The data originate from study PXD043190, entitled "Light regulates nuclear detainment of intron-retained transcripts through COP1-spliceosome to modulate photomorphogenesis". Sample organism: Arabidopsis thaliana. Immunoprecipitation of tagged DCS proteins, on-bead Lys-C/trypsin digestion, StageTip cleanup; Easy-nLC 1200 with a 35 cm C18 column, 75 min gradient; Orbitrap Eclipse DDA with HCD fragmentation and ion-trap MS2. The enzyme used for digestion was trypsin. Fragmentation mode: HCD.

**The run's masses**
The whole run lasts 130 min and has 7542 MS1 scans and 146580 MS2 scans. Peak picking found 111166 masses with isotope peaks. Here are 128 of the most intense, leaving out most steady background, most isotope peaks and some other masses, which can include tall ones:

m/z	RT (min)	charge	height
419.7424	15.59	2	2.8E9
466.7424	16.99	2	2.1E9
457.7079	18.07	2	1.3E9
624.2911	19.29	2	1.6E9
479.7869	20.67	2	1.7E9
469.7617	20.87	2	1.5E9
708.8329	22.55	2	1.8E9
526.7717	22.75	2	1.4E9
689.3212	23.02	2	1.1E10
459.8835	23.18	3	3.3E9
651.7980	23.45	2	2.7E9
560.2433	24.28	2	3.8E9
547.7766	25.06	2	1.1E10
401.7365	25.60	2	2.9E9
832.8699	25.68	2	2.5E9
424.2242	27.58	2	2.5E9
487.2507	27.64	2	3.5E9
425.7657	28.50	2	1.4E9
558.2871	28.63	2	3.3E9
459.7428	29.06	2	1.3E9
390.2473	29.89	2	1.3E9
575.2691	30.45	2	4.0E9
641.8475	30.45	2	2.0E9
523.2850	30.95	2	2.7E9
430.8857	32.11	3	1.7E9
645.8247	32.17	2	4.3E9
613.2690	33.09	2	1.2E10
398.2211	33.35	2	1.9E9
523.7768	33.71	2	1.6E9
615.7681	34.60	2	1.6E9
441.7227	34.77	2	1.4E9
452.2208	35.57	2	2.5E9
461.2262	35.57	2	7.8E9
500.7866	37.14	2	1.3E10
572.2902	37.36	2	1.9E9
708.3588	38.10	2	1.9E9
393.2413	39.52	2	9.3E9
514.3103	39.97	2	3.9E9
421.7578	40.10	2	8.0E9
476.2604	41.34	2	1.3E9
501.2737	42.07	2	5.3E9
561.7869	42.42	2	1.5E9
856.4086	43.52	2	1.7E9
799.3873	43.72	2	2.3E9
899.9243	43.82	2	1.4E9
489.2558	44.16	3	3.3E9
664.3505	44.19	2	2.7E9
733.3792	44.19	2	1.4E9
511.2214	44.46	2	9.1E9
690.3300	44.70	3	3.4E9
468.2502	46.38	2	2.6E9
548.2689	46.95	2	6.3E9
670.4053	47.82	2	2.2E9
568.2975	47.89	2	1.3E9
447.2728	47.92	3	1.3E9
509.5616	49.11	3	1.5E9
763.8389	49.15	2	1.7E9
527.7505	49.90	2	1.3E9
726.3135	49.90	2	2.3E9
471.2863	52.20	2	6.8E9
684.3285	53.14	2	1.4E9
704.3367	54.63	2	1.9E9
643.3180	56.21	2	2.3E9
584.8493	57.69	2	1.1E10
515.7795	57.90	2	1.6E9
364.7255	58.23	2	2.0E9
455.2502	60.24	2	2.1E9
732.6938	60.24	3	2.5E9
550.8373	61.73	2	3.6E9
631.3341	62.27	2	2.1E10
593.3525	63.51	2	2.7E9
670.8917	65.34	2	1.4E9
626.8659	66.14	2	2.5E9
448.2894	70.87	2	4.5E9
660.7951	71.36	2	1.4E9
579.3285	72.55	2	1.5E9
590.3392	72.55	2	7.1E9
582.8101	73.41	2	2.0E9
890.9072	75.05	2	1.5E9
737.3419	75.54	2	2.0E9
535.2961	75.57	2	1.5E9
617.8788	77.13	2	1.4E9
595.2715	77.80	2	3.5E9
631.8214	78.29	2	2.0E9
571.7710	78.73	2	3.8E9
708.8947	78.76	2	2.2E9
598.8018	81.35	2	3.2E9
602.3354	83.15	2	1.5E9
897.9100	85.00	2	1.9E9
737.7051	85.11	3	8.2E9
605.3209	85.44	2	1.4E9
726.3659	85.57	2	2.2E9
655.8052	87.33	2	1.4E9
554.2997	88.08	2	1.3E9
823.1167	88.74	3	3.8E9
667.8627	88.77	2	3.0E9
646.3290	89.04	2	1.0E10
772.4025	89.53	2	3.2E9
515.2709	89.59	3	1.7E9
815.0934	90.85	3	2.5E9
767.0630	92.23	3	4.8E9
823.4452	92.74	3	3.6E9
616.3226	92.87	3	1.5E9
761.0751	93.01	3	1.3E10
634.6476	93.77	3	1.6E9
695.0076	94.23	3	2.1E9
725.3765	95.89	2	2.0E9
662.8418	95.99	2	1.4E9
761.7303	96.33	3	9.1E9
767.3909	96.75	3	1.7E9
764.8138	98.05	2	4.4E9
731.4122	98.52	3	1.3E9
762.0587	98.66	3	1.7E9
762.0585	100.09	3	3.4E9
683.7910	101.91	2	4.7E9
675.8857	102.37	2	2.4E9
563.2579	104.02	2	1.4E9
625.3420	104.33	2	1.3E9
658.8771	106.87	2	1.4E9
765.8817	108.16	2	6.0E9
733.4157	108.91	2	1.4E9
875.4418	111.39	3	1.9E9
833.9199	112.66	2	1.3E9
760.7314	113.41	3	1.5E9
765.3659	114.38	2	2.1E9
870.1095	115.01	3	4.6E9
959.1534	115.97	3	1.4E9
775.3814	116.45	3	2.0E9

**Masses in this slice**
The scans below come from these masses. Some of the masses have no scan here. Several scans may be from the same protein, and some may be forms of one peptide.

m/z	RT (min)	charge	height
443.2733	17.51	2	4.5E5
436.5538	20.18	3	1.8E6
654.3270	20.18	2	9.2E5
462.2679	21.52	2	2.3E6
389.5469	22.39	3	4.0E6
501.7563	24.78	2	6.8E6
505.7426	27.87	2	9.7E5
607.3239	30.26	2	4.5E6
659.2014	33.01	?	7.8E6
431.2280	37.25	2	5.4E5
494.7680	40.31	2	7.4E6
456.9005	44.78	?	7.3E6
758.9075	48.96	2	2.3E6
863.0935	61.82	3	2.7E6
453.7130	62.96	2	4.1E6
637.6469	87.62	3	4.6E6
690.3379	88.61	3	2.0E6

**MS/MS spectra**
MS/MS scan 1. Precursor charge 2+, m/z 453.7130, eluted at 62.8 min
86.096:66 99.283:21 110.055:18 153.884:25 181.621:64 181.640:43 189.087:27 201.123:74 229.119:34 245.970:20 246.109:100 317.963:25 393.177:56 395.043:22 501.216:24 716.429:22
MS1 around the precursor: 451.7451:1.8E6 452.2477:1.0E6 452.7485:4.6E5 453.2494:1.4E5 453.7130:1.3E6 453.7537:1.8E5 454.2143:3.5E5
Fragment annotation: none
Sequence: unknown

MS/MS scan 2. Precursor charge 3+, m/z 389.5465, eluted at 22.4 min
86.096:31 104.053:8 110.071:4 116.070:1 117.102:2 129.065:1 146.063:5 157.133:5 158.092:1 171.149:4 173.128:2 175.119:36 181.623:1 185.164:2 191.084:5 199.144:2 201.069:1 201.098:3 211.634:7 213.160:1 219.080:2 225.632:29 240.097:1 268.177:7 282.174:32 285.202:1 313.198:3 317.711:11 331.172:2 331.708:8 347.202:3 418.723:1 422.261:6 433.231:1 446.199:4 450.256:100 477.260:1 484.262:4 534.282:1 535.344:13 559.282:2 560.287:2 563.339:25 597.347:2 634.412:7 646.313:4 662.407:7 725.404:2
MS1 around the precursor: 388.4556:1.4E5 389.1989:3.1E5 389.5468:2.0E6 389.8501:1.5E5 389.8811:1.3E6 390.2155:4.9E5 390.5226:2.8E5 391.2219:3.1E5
Fragment annotation:
y(1) +R: 175.119
y(3) +TA: 347.202
y(4) +H: 484.262
y(5) +L: 597.347
y(6) +Q: 725.404
y(1)-NH3: 158.092
y(7)-NH3++: 418.723
a(2): 157.133
Imm-L/I: 86.096
Imm-H: 110.071
Sequence: ALEQQLHTAR
Reliability: 99%
Source protein: Pre-mRNA-processing factor 19 homolog 2 (PRP19B, O22785) (or a close relative)

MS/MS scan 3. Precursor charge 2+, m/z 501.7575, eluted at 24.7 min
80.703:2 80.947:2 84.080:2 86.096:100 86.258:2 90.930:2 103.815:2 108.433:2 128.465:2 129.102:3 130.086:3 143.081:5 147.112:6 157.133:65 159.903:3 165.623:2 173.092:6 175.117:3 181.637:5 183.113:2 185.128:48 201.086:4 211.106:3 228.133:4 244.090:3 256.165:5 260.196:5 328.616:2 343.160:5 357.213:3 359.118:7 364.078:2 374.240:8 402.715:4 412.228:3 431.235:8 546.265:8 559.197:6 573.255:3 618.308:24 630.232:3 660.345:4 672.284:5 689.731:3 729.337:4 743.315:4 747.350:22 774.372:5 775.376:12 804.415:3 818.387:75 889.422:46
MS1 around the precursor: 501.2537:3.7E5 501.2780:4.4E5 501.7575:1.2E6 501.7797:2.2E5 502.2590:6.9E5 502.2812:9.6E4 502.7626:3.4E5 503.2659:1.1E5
Fragment annotation:
y(1) +K: 147.112
y(2) +I: 260.196
y(3) +N: 374.240
y(5) +DE: 618.308
y(6) +E: 747.350
y(7) +A: 818.387
y(8) +A: 889.422
b(2) +LA: 185.128
b(3) +A: 256.165
b(7): 743.315
y(1)-H2O: 129.102
y(1)-NH3: 130.086
y(3)-NH3: 357.213
y(6)-H2O: 729.337
a(2): 157.133
AA internal: 143.081
AE-CO internal: 173.092
AE internal: 201.086
NI internal: 228.133
EN internal: 244.090
DEN internal: 359.118
Imm-K-NH3: 84.080
Imm-L/I: 86.096
Sequence: LAAEDENIK
Reliability: 99%
Source protein: Neurofilament protein-like protein (At3g05900, F4J9K9)

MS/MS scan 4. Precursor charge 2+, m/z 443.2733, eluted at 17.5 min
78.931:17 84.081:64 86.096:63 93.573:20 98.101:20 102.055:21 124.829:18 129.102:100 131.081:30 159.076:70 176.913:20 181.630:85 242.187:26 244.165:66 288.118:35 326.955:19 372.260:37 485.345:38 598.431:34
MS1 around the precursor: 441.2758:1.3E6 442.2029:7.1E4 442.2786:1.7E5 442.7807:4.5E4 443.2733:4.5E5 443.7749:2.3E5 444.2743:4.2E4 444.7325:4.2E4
Fragment annotation:
y(2) +PK: 244.165
y(3) +K: 372.260
y(4) +I: 485.345
y(5) +I: 598.431
b(2) +TG: 159.076
b(3) +E: 288.118
y(1)-H2O: 129.102
a(2): 131.081
IK internal: 242.187
Imm-K-NH3: 84.081
Imm-L/I: 86.096
Imm-E: 102.055
Sequence: TGEIIKPK
Reliability: 99%
Source protein: Pre-mRNA-processing factor 19 homolog 2 (PRP19B, O22785)

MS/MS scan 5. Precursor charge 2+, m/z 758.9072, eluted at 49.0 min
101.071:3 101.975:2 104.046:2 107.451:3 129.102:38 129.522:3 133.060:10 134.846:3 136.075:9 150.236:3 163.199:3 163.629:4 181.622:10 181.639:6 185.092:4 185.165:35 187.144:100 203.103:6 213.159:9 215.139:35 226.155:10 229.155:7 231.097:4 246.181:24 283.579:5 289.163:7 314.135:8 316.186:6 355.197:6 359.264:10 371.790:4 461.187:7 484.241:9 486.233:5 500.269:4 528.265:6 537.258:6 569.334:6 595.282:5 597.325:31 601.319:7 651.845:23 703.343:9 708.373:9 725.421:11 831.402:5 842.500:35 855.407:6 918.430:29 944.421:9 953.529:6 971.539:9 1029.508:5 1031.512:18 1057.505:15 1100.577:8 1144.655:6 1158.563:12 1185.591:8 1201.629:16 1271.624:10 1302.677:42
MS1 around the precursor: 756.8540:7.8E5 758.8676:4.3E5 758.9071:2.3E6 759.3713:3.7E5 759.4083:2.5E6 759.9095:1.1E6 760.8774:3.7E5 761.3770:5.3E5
Fragment annotation:
y(2) +KV: 246.181
y(3) +I: 359.264
y(7): 842.500
y(8) +E: 971.539
y(9) +E: 1100.577
y(10) +T: 1201.629
y(10)++: 601.319
y(11) +T: 1302.677
y(11)++: 651.845
b(2) +TI: 215.139
b(3) +T: 316.186
b(9): 1029.508
b(10) +E: 1158.563
b(11) +I: 1271.624
y(2)-NH3: 229.155
y(8)-H2O: 953.529
b(5)-H2O: 528.265
a(2): 187.144
TT-H2O internal: 185.092
TT internal: 203.103
PK internal: 226.155
TE internal: 231.097
EPK internal: 355.197
TTEE internal: 461.187
EEPK internal: 484.241
KEEI internal: 500.269
PKEEI internal: 597.325
PKEEIK internal: 725.421
Sequence: TITTEEPKEEIKV
Reliability: 99%
Source protein: Neurofilament protein-like protein (At3g05900, F4J9K9)

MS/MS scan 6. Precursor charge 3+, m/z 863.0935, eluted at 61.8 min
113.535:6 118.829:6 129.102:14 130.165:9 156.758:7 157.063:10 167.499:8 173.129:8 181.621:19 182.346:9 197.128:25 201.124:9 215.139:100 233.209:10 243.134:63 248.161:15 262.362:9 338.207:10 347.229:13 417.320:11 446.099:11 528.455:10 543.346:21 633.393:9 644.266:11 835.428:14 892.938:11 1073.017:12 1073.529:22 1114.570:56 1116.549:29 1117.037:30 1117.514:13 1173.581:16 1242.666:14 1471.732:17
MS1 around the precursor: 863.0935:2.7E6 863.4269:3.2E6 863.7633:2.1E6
Fragment annotation:
y(2) +TK: 248.161
y(3) +V: 347.229
y(5) +PV: 543.346
y(11): 1114.570
y(12) +K: 1242.666
y(14) +ND: 1471.732
y(21)++: 1073.017
b(2) +EI: 243.134
b(11): 1116.549
y(1)-H2O: 129.102
b(3)-H2O: 338.207
a(2): 215.139
IS-CO internal: 173.129
PV internal: 197.128
IS internal: 201.124
Sequence: EIISSDSADVVNDKPASDSNPVVTK
Reliability: 90%
Source protein: Neurofilament protein-like protein (At3g05900, F4J9K9)

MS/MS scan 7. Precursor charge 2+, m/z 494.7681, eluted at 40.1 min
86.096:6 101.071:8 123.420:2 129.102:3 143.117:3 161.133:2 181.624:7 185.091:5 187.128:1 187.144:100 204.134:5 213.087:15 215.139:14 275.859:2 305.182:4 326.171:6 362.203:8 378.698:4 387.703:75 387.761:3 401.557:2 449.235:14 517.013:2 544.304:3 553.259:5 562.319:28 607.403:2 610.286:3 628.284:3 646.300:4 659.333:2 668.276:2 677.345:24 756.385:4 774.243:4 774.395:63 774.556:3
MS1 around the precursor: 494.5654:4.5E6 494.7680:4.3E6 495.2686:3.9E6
Fragment annotation:
y(2) +GK: 204.134
y(3) +T: 305.182
y(4) +G: 362.203
y(5) +S: 449.235
y(6) +L: 562.319
y(7) +D: 677.345
y(8) +P: 774.395
y(8)++: 387.703
b(2) +TL: 215.139
y(1)-H2O: 129.102
y(6)-H2O: 544.304
y(7)-H2O: 659.333
y(8)-H2O: 756.385
y(8)-H2O++: 378.698
a(2): 187.144
PD-CO internal: 185.091
PD internal: 213.087
LPD internal: 326.171
Imm-L/I: 86.096
Sequence: TLPDLSGTGK
Reliability: 99%
Source protein: Pre-mRNA-processing factor 19 homolog 2 (PRP19B, O22785) (or a close relative)

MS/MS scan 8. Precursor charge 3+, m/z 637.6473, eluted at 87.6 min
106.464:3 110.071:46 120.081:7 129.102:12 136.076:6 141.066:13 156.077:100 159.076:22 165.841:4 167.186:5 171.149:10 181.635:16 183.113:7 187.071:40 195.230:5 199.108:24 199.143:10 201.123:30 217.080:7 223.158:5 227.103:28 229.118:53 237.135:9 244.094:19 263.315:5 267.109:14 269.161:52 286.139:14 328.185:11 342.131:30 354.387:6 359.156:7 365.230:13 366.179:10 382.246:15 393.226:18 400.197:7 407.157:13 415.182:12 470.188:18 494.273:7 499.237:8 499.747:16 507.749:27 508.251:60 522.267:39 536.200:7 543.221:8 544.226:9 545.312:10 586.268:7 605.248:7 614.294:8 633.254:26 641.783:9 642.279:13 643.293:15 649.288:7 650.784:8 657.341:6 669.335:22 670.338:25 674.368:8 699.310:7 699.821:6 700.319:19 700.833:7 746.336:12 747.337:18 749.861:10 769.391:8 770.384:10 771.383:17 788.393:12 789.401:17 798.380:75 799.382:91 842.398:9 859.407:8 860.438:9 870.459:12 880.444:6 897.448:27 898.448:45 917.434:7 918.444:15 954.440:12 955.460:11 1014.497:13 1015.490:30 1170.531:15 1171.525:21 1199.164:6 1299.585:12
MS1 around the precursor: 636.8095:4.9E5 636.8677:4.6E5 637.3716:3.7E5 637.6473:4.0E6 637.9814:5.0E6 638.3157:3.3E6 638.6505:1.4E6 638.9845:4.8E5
Fragment annotation:
y(1) +H: 156.077
y(2) +L: 269.161
y(3) +I: 382.246
y(4) +Y: 545.312
y(6) +DQ: 788.393
y(7) +E: 917.434
y(8) +P: 1014.497
y(8)++: 507.749
b(4): 393.226
b(5) +E: 522.267
b(6) +F: 669.335
b(7) +E: 798.380
b(8) +V: 897.448
y(6)-H2O: 770.384
y(8)-NH3++: 499.237
y(15)-H2O++: 918.444
a(2): 129.102
a(4): 365.230
a(5): 494.273
PED internal: 342.131
VHE internal: 366.179
DQY internal: 407.157
PEDQ internal: 470.188
EDQY internal: 536.200
HEFE internal: 543.221
PEDQY internal: 633.254
PEDQYI internal: 746.336
Imm-H: 110.071
Imm-F: 120.081
Imm-Y: 136.076
Sequence: GVVHEFEVPEDQYILH
Reliability: 99%
Source protein: Ferredoxin C 2, chloroplastic (FDC2, Q9C7Y4)

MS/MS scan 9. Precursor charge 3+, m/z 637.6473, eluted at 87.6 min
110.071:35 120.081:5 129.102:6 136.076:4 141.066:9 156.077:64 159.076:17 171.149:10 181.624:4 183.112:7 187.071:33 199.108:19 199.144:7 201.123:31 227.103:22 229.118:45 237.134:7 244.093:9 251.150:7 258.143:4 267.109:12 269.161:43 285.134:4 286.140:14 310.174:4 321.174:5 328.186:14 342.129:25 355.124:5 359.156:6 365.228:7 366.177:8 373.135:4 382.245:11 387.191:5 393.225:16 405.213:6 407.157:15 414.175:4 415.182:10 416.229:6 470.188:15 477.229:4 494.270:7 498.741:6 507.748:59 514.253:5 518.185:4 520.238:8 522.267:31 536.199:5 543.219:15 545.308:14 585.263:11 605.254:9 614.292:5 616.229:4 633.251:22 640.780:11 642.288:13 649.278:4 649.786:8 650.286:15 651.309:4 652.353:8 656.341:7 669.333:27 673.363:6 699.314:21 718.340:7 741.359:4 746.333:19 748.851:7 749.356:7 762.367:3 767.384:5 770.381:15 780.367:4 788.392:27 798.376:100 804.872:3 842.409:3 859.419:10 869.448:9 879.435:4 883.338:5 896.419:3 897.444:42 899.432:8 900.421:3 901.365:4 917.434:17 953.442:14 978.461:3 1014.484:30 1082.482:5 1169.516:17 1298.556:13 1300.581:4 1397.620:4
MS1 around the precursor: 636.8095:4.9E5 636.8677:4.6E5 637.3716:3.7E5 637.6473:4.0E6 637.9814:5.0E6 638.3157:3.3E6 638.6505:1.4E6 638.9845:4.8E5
Same precursor as scan 8 and at about the same time. Recurring here: that scan's y(1), y(2), y(3), y(4), y(6), y(7), y(8) and y(8)++.
Fragment annotation:
y(1) +H: 156.077
y(2) +L: 269.161
y(3) +I: 382.245
y(4) +Y: 545.308
y(5) +Q: 673.363
y(6) +D: 788.392
y(7) +E: 917.434
y(8) +P: 1014.484
y(8)++: 507.748
b(4): 393.225
b(5) +E: 522.267
b(6) +F: 669.333
b(7) +E: 798.376
b(8) +V: 897.444
y(2)-H2O: 251.150
y(5)-NH3: 656.341
y(6)-H2O: 770.381
y(7)-H2O: 899.432
y(8)-H2O++: 498.741
b(7)-H2O: 780.367
b(8)-H2O: 879.435
a(2): 129.102
a(4): 365.228
a(5): 494.270
a(8): 869.448
VV-CO internal: 171.149
PE-CO internal: 199.108
VV internal: 199.144
EV-CO internal: 201.123
PE internal: 227.103
EV internal: 229.118
VH internal: 237.134
DQ internal: 244.093
HE internal: 267.109
PED internal: 342.129
EDQ-H2O internal: 355.124
VHE internal: 366.177
EDQ internal: 373.135
QYI internal: 405.213
DQY internal: 407.157
HEF internal: 414.175
PEDQ internal: 470.188
DQYI internal: 520.238
EDQY internal: 536.199
HEFE internal: 543.219
PEDQY internal: 633.251
PEDQYI internal: 746.333
Imm-H: 110.071
Imm-F: 120.081
Imm-Y: 136.076
Sequence: GVVHEFEVPEDQYILH
Reliability: 99%
Source protein: Ferredoxin C 2, chloroplastic (FDC2, Q9C7Y4)

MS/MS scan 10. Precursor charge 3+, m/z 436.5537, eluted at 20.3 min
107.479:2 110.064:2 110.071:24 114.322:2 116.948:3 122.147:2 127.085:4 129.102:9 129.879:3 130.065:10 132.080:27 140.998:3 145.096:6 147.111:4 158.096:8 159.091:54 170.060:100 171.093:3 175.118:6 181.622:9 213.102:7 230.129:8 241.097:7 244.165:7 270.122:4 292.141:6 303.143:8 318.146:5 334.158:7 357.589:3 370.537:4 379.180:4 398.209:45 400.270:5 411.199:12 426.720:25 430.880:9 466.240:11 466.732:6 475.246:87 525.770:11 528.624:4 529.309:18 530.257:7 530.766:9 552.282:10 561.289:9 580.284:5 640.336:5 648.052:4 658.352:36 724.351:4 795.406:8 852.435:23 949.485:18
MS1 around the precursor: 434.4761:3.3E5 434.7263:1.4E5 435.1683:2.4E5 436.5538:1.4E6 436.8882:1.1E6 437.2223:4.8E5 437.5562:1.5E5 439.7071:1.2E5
Fragment annotation:
y(1) +K: 147.111
y(2) +P: 244.165
y(3) +R: 400.270
y(4) +E: 529.309
y(5) +E: 658.352
y(6) +H: 795.406
y(6)++: 398.209
y(7) +G: 852.435
y(7)++: 426.720
y(8) +P: 949.485
y(8)++: 475.246
y(9)++ +T: 525.770
y(10)++ +A: 561.289
y(1)-H2O: 129.102
y(5)-H2O: 640.336
y(8)-H2O++: 466.240
y(8)-NH3++: 466.732
y(10)-H2O++: 552.282
a(2): 230.129
p-NH3+++: 430.880
PGH internal: 292.141
Imm-H: 110.071
Imm-W: 159.091
Sequence: WATPGHEERPK
Reliability: 99%
Source protein: hypothetical protein (AT9943_LOCUS9219, A0A7G2EJD8)

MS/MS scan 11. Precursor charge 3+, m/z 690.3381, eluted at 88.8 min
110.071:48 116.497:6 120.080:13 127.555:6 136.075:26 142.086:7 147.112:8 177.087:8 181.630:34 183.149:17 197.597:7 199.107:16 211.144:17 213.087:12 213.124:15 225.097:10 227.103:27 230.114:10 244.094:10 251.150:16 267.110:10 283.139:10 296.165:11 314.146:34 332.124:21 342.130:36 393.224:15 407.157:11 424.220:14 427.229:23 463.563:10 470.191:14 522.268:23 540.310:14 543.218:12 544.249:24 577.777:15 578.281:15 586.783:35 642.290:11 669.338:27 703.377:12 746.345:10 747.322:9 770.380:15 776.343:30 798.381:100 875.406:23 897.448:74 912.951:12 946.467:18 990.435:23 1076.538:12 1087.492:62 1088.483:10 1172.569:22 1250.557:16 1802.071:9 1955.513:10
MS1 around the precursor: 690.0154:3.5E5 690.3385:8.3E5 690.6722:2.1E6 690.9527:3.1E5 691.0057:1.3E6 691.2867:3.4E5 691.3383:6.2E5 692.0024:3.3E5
Compared with scan 8, this peptide measures about 158.07 Da heavier. Shared peaks include that scan's b(4), b(5), b(6), b(7) and b(8). Moved by the same mass: scan 8's y(1) to 314.146 (y(3) here), y(2) to 427.229 (y(4) here), y(3) to 540.310 (y(5) here), y(4) to 703.377 (y(6) here), y(6) to 946.467 (y(8) here).
Fragment annotation:
y(2) +SA: 177.087
y(3) +H: 314.146
y(4) +L: 427.229
y(5) +I: 540.310
y(6) +Y: 703.377
y(8) +DQ: 946.467
y(10) +PE: 1172.569
y(10)++: 586.783
b(4): 393.224
b(5) +E: 522.268
b(6) +F: 669.338
b(7) +E: 798.381
b(8) +V: 897.448
y(10)-H2O++: 577.777
a(7): 770.380
PE-CO internal: 199.107
HS internal: 225.097
PE internal: 227.103
DQ internal: 244.094
LH internal: 251.150
HE internal: 267.110
PED internal: 342.130
DQY internal: 407.157
PEDQ internal: 470.191
HEFE internal: 543.218
Imm-H: 110.071
Imm-F: 120.080
Imm-Y: 136.075
y(10)-H2O++ iso1: 578.281
Sequence: GVVHEFEVPEDQYILHSA
Reliability: 99%
Source protein: Ferredoxin C 2, chloroplastic (FDC2, Q9C7Y4)

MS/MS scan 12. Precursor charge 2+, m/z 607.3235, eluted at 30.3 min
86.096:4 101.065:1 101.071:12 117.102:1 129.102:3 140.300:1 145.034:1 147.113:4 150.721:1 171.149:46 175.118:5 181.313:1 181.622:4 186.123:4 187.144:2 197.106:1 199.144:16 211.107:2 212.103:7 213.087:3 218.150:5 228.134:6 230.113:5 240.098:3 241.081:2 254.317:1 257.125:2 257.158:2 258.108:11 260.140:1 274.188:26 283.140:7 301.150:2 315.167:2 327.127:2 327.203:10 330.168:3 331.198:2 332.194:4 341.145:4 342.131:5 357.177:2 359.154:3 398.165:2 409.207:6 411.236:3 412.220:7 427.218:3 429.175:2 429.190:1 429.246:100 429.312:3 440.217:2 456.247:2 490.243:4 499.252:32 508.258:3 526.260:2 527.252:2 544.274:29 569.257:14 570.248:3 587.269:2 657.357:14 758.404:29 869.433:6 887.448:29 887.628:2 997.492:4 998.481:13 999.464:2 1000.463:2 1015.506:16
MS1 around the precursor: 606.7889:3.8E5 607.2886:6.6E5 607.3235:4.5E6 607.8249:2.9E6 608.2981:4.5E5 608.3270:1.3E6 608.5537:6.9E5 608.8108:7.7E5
Fragment annotation:
y(1) +K: 147.113
y(2) +A: 218.150
y(3) +N: 332.194
y(4) +P: 429.246
y(5) +D: 544.274
y(6) +I: 657.357
y(7) +T: 758.404
y(8) +E: 887.448
y(9) +Q: 1015.506
y(9)++: 508.258
b(2) +VV: 199.144
b(3) +Q: 327.203
b(4) +E: 456.247
y(1)-H2O: 129.102
y(3)-NH3: 315.167
y(4)-H2O: 411.236
y(4)-NH3: 412.220
y(5)-H2O: 526.260
y(5)-NH3: 527.252
y(8)-H2O: 869.433
y(9)-H2O: 997.492
y(9)-NH3: 998.481
y(9)-H2O++: 499.252
a(2): 171.149
PN internal: 212.103
DP internal: 213.087
VQ internal: 228.134
QE-CO internal: 230.113
QE-H2O internal: 240.098
QE internal: 258.108
PNA internal: 283.140
TID internal: 330.168
QET-H2O internal: 341.145
VQE internal: 357.177
QET internal: 359.154
DPNA internal: 398.165
TIDP internal: 427.218
IDPN internal: 440.217
Imm-L/I: 86.096
Imm-Q: 101.071
Sequence: VVQETIDPNAK
Reliability: 99%
Source protein: UDP-glucuronic acid decarboxylase 4 (UXS4, Q8S8T4)

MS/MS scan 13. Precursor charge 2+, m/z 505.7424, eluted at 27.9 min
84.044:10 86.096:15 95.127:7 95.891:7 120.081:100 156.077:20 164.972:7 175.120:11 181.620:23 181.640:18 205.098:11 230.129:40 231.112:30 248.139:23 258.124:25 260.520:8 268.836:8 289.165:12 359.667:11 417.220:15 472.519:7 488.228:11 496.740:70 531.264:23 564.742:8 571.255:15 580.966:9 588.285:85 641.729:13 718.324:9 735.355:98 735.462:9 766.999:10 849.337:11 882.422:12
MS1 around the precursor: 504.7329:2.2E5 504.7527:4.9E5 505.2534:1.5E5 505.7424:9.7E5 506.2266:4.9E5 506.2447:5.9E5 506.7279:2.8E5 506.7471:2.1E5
Fragment annotation:
y(1) +R: 175.120
y(2) +N: 289.165
y(3) +Q: 417.220
y(4) +N: 531.264
y(5) +G: 588.285
y(6) +F: 735.355
y(7) +F: 882.422
y(5)-NH3: 571.255
y(6)-NH3: 718.324
y(6)-NH3++: 359.667
b(2)-H2O: 258.124
a(2): 248.139
p-H2O++: 496.740
FG internal: 205.098
Imm-Q-NH3: 84.044
Imm-F: 120.081
Sequence: QFFGNQNR
Reliability: 99%
Source protein: Probable ADP-ribosylation factor GTPase-activating protein AGD9 (AGD9, Q9FIQ0)

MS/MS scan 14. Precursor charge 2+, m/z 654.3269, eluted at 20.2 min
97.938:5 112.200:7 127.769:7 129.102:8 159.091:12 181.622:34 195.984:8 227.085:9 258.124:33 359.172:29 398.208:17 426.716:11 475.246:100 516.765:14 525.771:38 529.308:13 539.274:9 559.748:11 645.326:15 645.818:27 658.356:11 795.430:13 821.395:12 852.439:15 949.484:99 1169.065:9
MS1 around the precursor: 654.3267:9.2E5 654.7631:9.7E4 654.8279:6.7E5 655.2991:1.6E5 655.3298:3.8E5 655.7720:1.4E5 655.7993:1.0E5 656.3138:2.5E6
The same neutral mass as scan 10, in a different charge state and at about the same time. The peaks in common include that scan's y(4), y(5), y(6)++, y(7), y(7)++, y(8), y(8)++ and y(9)++.
Fragment annotation:
y(4): 529.308
y(5) +E: 658.356
y(6)++ +H: 398.208
y(7) +G: 852.439
y(7)++: 426.716
y(8) +P: 949.484
y(8)++: 475.246
y(9)++ +T: 525.771
b(2) +WA: 258.124
b(3) +T: 359.172
y(1)-H2O: 129.102
y(9)-H2O++: 516.765
p-H2O++: 645.326
p-NH3++: 645.818
Imm-W: 159.091
Sequence: WATPGHEERPK
Reliability: 99%
Source protein: hypothetical protein (AT9943_LOCUS9219, A0A7G2EJD8)

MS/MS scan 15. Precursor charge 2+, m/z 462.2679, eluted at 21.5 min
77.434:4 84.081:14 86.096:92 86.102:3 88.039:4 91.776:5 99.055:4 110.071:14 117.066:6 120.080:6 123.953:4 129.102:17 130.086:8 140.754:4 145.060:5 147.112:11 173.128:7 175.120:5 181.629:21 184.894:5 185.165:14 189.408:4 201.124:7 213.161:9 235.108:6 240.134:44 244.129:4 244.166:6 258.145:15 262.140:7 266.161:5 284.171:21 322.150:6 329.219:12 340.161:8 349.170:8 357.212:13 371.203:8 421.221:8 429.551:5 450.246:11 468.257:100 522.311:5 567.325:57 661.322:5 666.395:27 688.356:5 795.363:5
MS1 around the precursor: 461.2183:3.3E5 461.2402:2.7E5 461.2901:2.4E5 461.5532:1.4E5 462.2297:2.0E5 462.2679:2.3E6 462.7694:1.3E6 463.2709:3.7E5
Fragment annotation:
y(1) +K: 147.112
y(2) +H: 284.171
y(3) +S: 371.203
y(4) +P: 468.257
y(5) +V: 567.325
y(6) +V: 666.395
b(2) +GS: 145.060
b(3) +L: 258.145
b(4) +V: 357.212
y(1)-H2O: 129.102
y(1)-NH3: 130.086
y(2)-H2O: 266.161
y(4)-H2O: 450.246
b(3)-H2O: 240.134
a(2): 117.066
a(4): 329.219
SL-CO internal: 173.128
LV-CO internal: 185.165
SL internal: 201.124
LV internal: 213.161
PSH internal: 322.150
VPSH internal: 421.221
Imm-K-NH3: 84.081
Imm-L/I: 86.096
Imm-H: 110.071
Sequence: GSLVVPSHK
Reliability: 99%
Source protein: Ferredoxin C 2, chloroplastic (FDC2, Q9C7Y4)

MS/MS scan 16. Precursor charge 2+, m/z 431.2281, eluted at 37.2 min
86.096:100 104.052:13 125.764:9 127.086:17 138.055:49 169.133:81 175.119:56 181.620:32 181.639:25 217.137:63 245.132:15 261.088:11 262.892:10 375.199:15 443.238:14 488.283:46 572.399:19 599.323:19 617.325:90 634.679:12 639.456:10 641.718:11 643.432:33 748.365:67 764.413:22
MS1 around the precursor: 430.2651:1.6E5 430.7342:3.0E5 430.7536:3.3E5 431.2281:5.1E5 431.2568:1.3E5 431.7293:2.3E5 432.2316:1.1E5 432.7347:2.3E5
Fragment annotation:
y(1) +R: 175.119
y(3) +AE: 375.199
y(4) +L: 488.283
y(5) +E: 617.325
y(6) +M: 748.365
b(2) +IM: 245.132
a(2): 217.137
ME internal: 261.088
Imm-L/I: 86.096
Imm-M: 104.052
Sequence: IMELAER
Reliability: 98%
Source protein: Large ribosomal subunit protein bL12 C-terminal domain-containing protein (At3g06040, A0A384L0Y5)

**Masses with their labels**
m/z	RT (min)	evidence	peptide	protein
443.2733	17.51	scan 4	TGEIIKPK	PRP19B
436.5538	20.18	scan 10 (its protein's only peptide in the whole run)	WATPGHEERPK	hypothetical protein (A0A7G2EJD8) (rests on one peptide)
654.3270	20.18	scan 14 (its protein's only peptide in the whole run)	WATPGHEERPK	hypothetical protein (A0A7G2EJD8) (rests on one peptide)
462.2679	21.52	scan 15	GSLVVPSHK	FDC2
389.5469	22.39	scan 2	ALEQQLHTAR	PRP19B (or a close relative)
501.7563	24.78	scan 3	LAAEDENIK	Neurofilament protein-like protein (F4J9K9)
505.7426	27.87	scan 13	QFFGNQNR	AGD9
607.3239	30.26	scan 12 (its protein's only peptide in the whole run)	VVQETIDPNAK	UXS4 (rests on one peptide)
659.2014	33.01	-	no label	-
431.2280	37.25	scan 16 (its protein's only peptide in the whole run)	IMELAER	Large ribosomal subunit protein bL12 C-terminal domain-containing protein (A0A384L0Y5) (rests on one peptide)
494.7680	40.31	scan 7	TLPDLSGTGK	PRP19B (or a close relative)
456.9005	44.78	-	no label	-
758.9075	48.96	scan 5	TITTEEPKEEIKV	Neurofilament protein-like protein (F4J9K9)
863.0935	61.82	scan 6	EIISSDSADVVNDKPASDSNPVVTK	Neurofilament protein-like protein (F4J9K9)
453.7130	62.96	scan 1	no label	-
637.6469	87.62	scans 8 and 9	GVVHEFEVPEDQYILH	FDC2
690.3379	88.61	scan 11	GVVHEFEVPEDQYILHSA	FDC2

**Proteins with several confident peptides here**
- Scans 2, 4 and 7: 3 peptides of Pre-mRNA-processing factor 19 homolog 2 (PRP19B, O22785). These scans cover residues 55-62, 89-98 and 473-482 of its 525 residues. 2 of the peptides could also come from a close relative.
- Scans 3, 5 and 6: 3 peptides of Neurofilament protein-like protein (At3g05900, F4J9K9). These scans cover residues 31-55, 551-559 and 661-673 of its 673 residues.
- Scans 8, 9, 11 and 15: 3 peptides of Ferredoxin C 2, chloroplastic (FDC2, Q9C7Y4). These scans cover residues 52-60 and 69-86 of its 181 residues.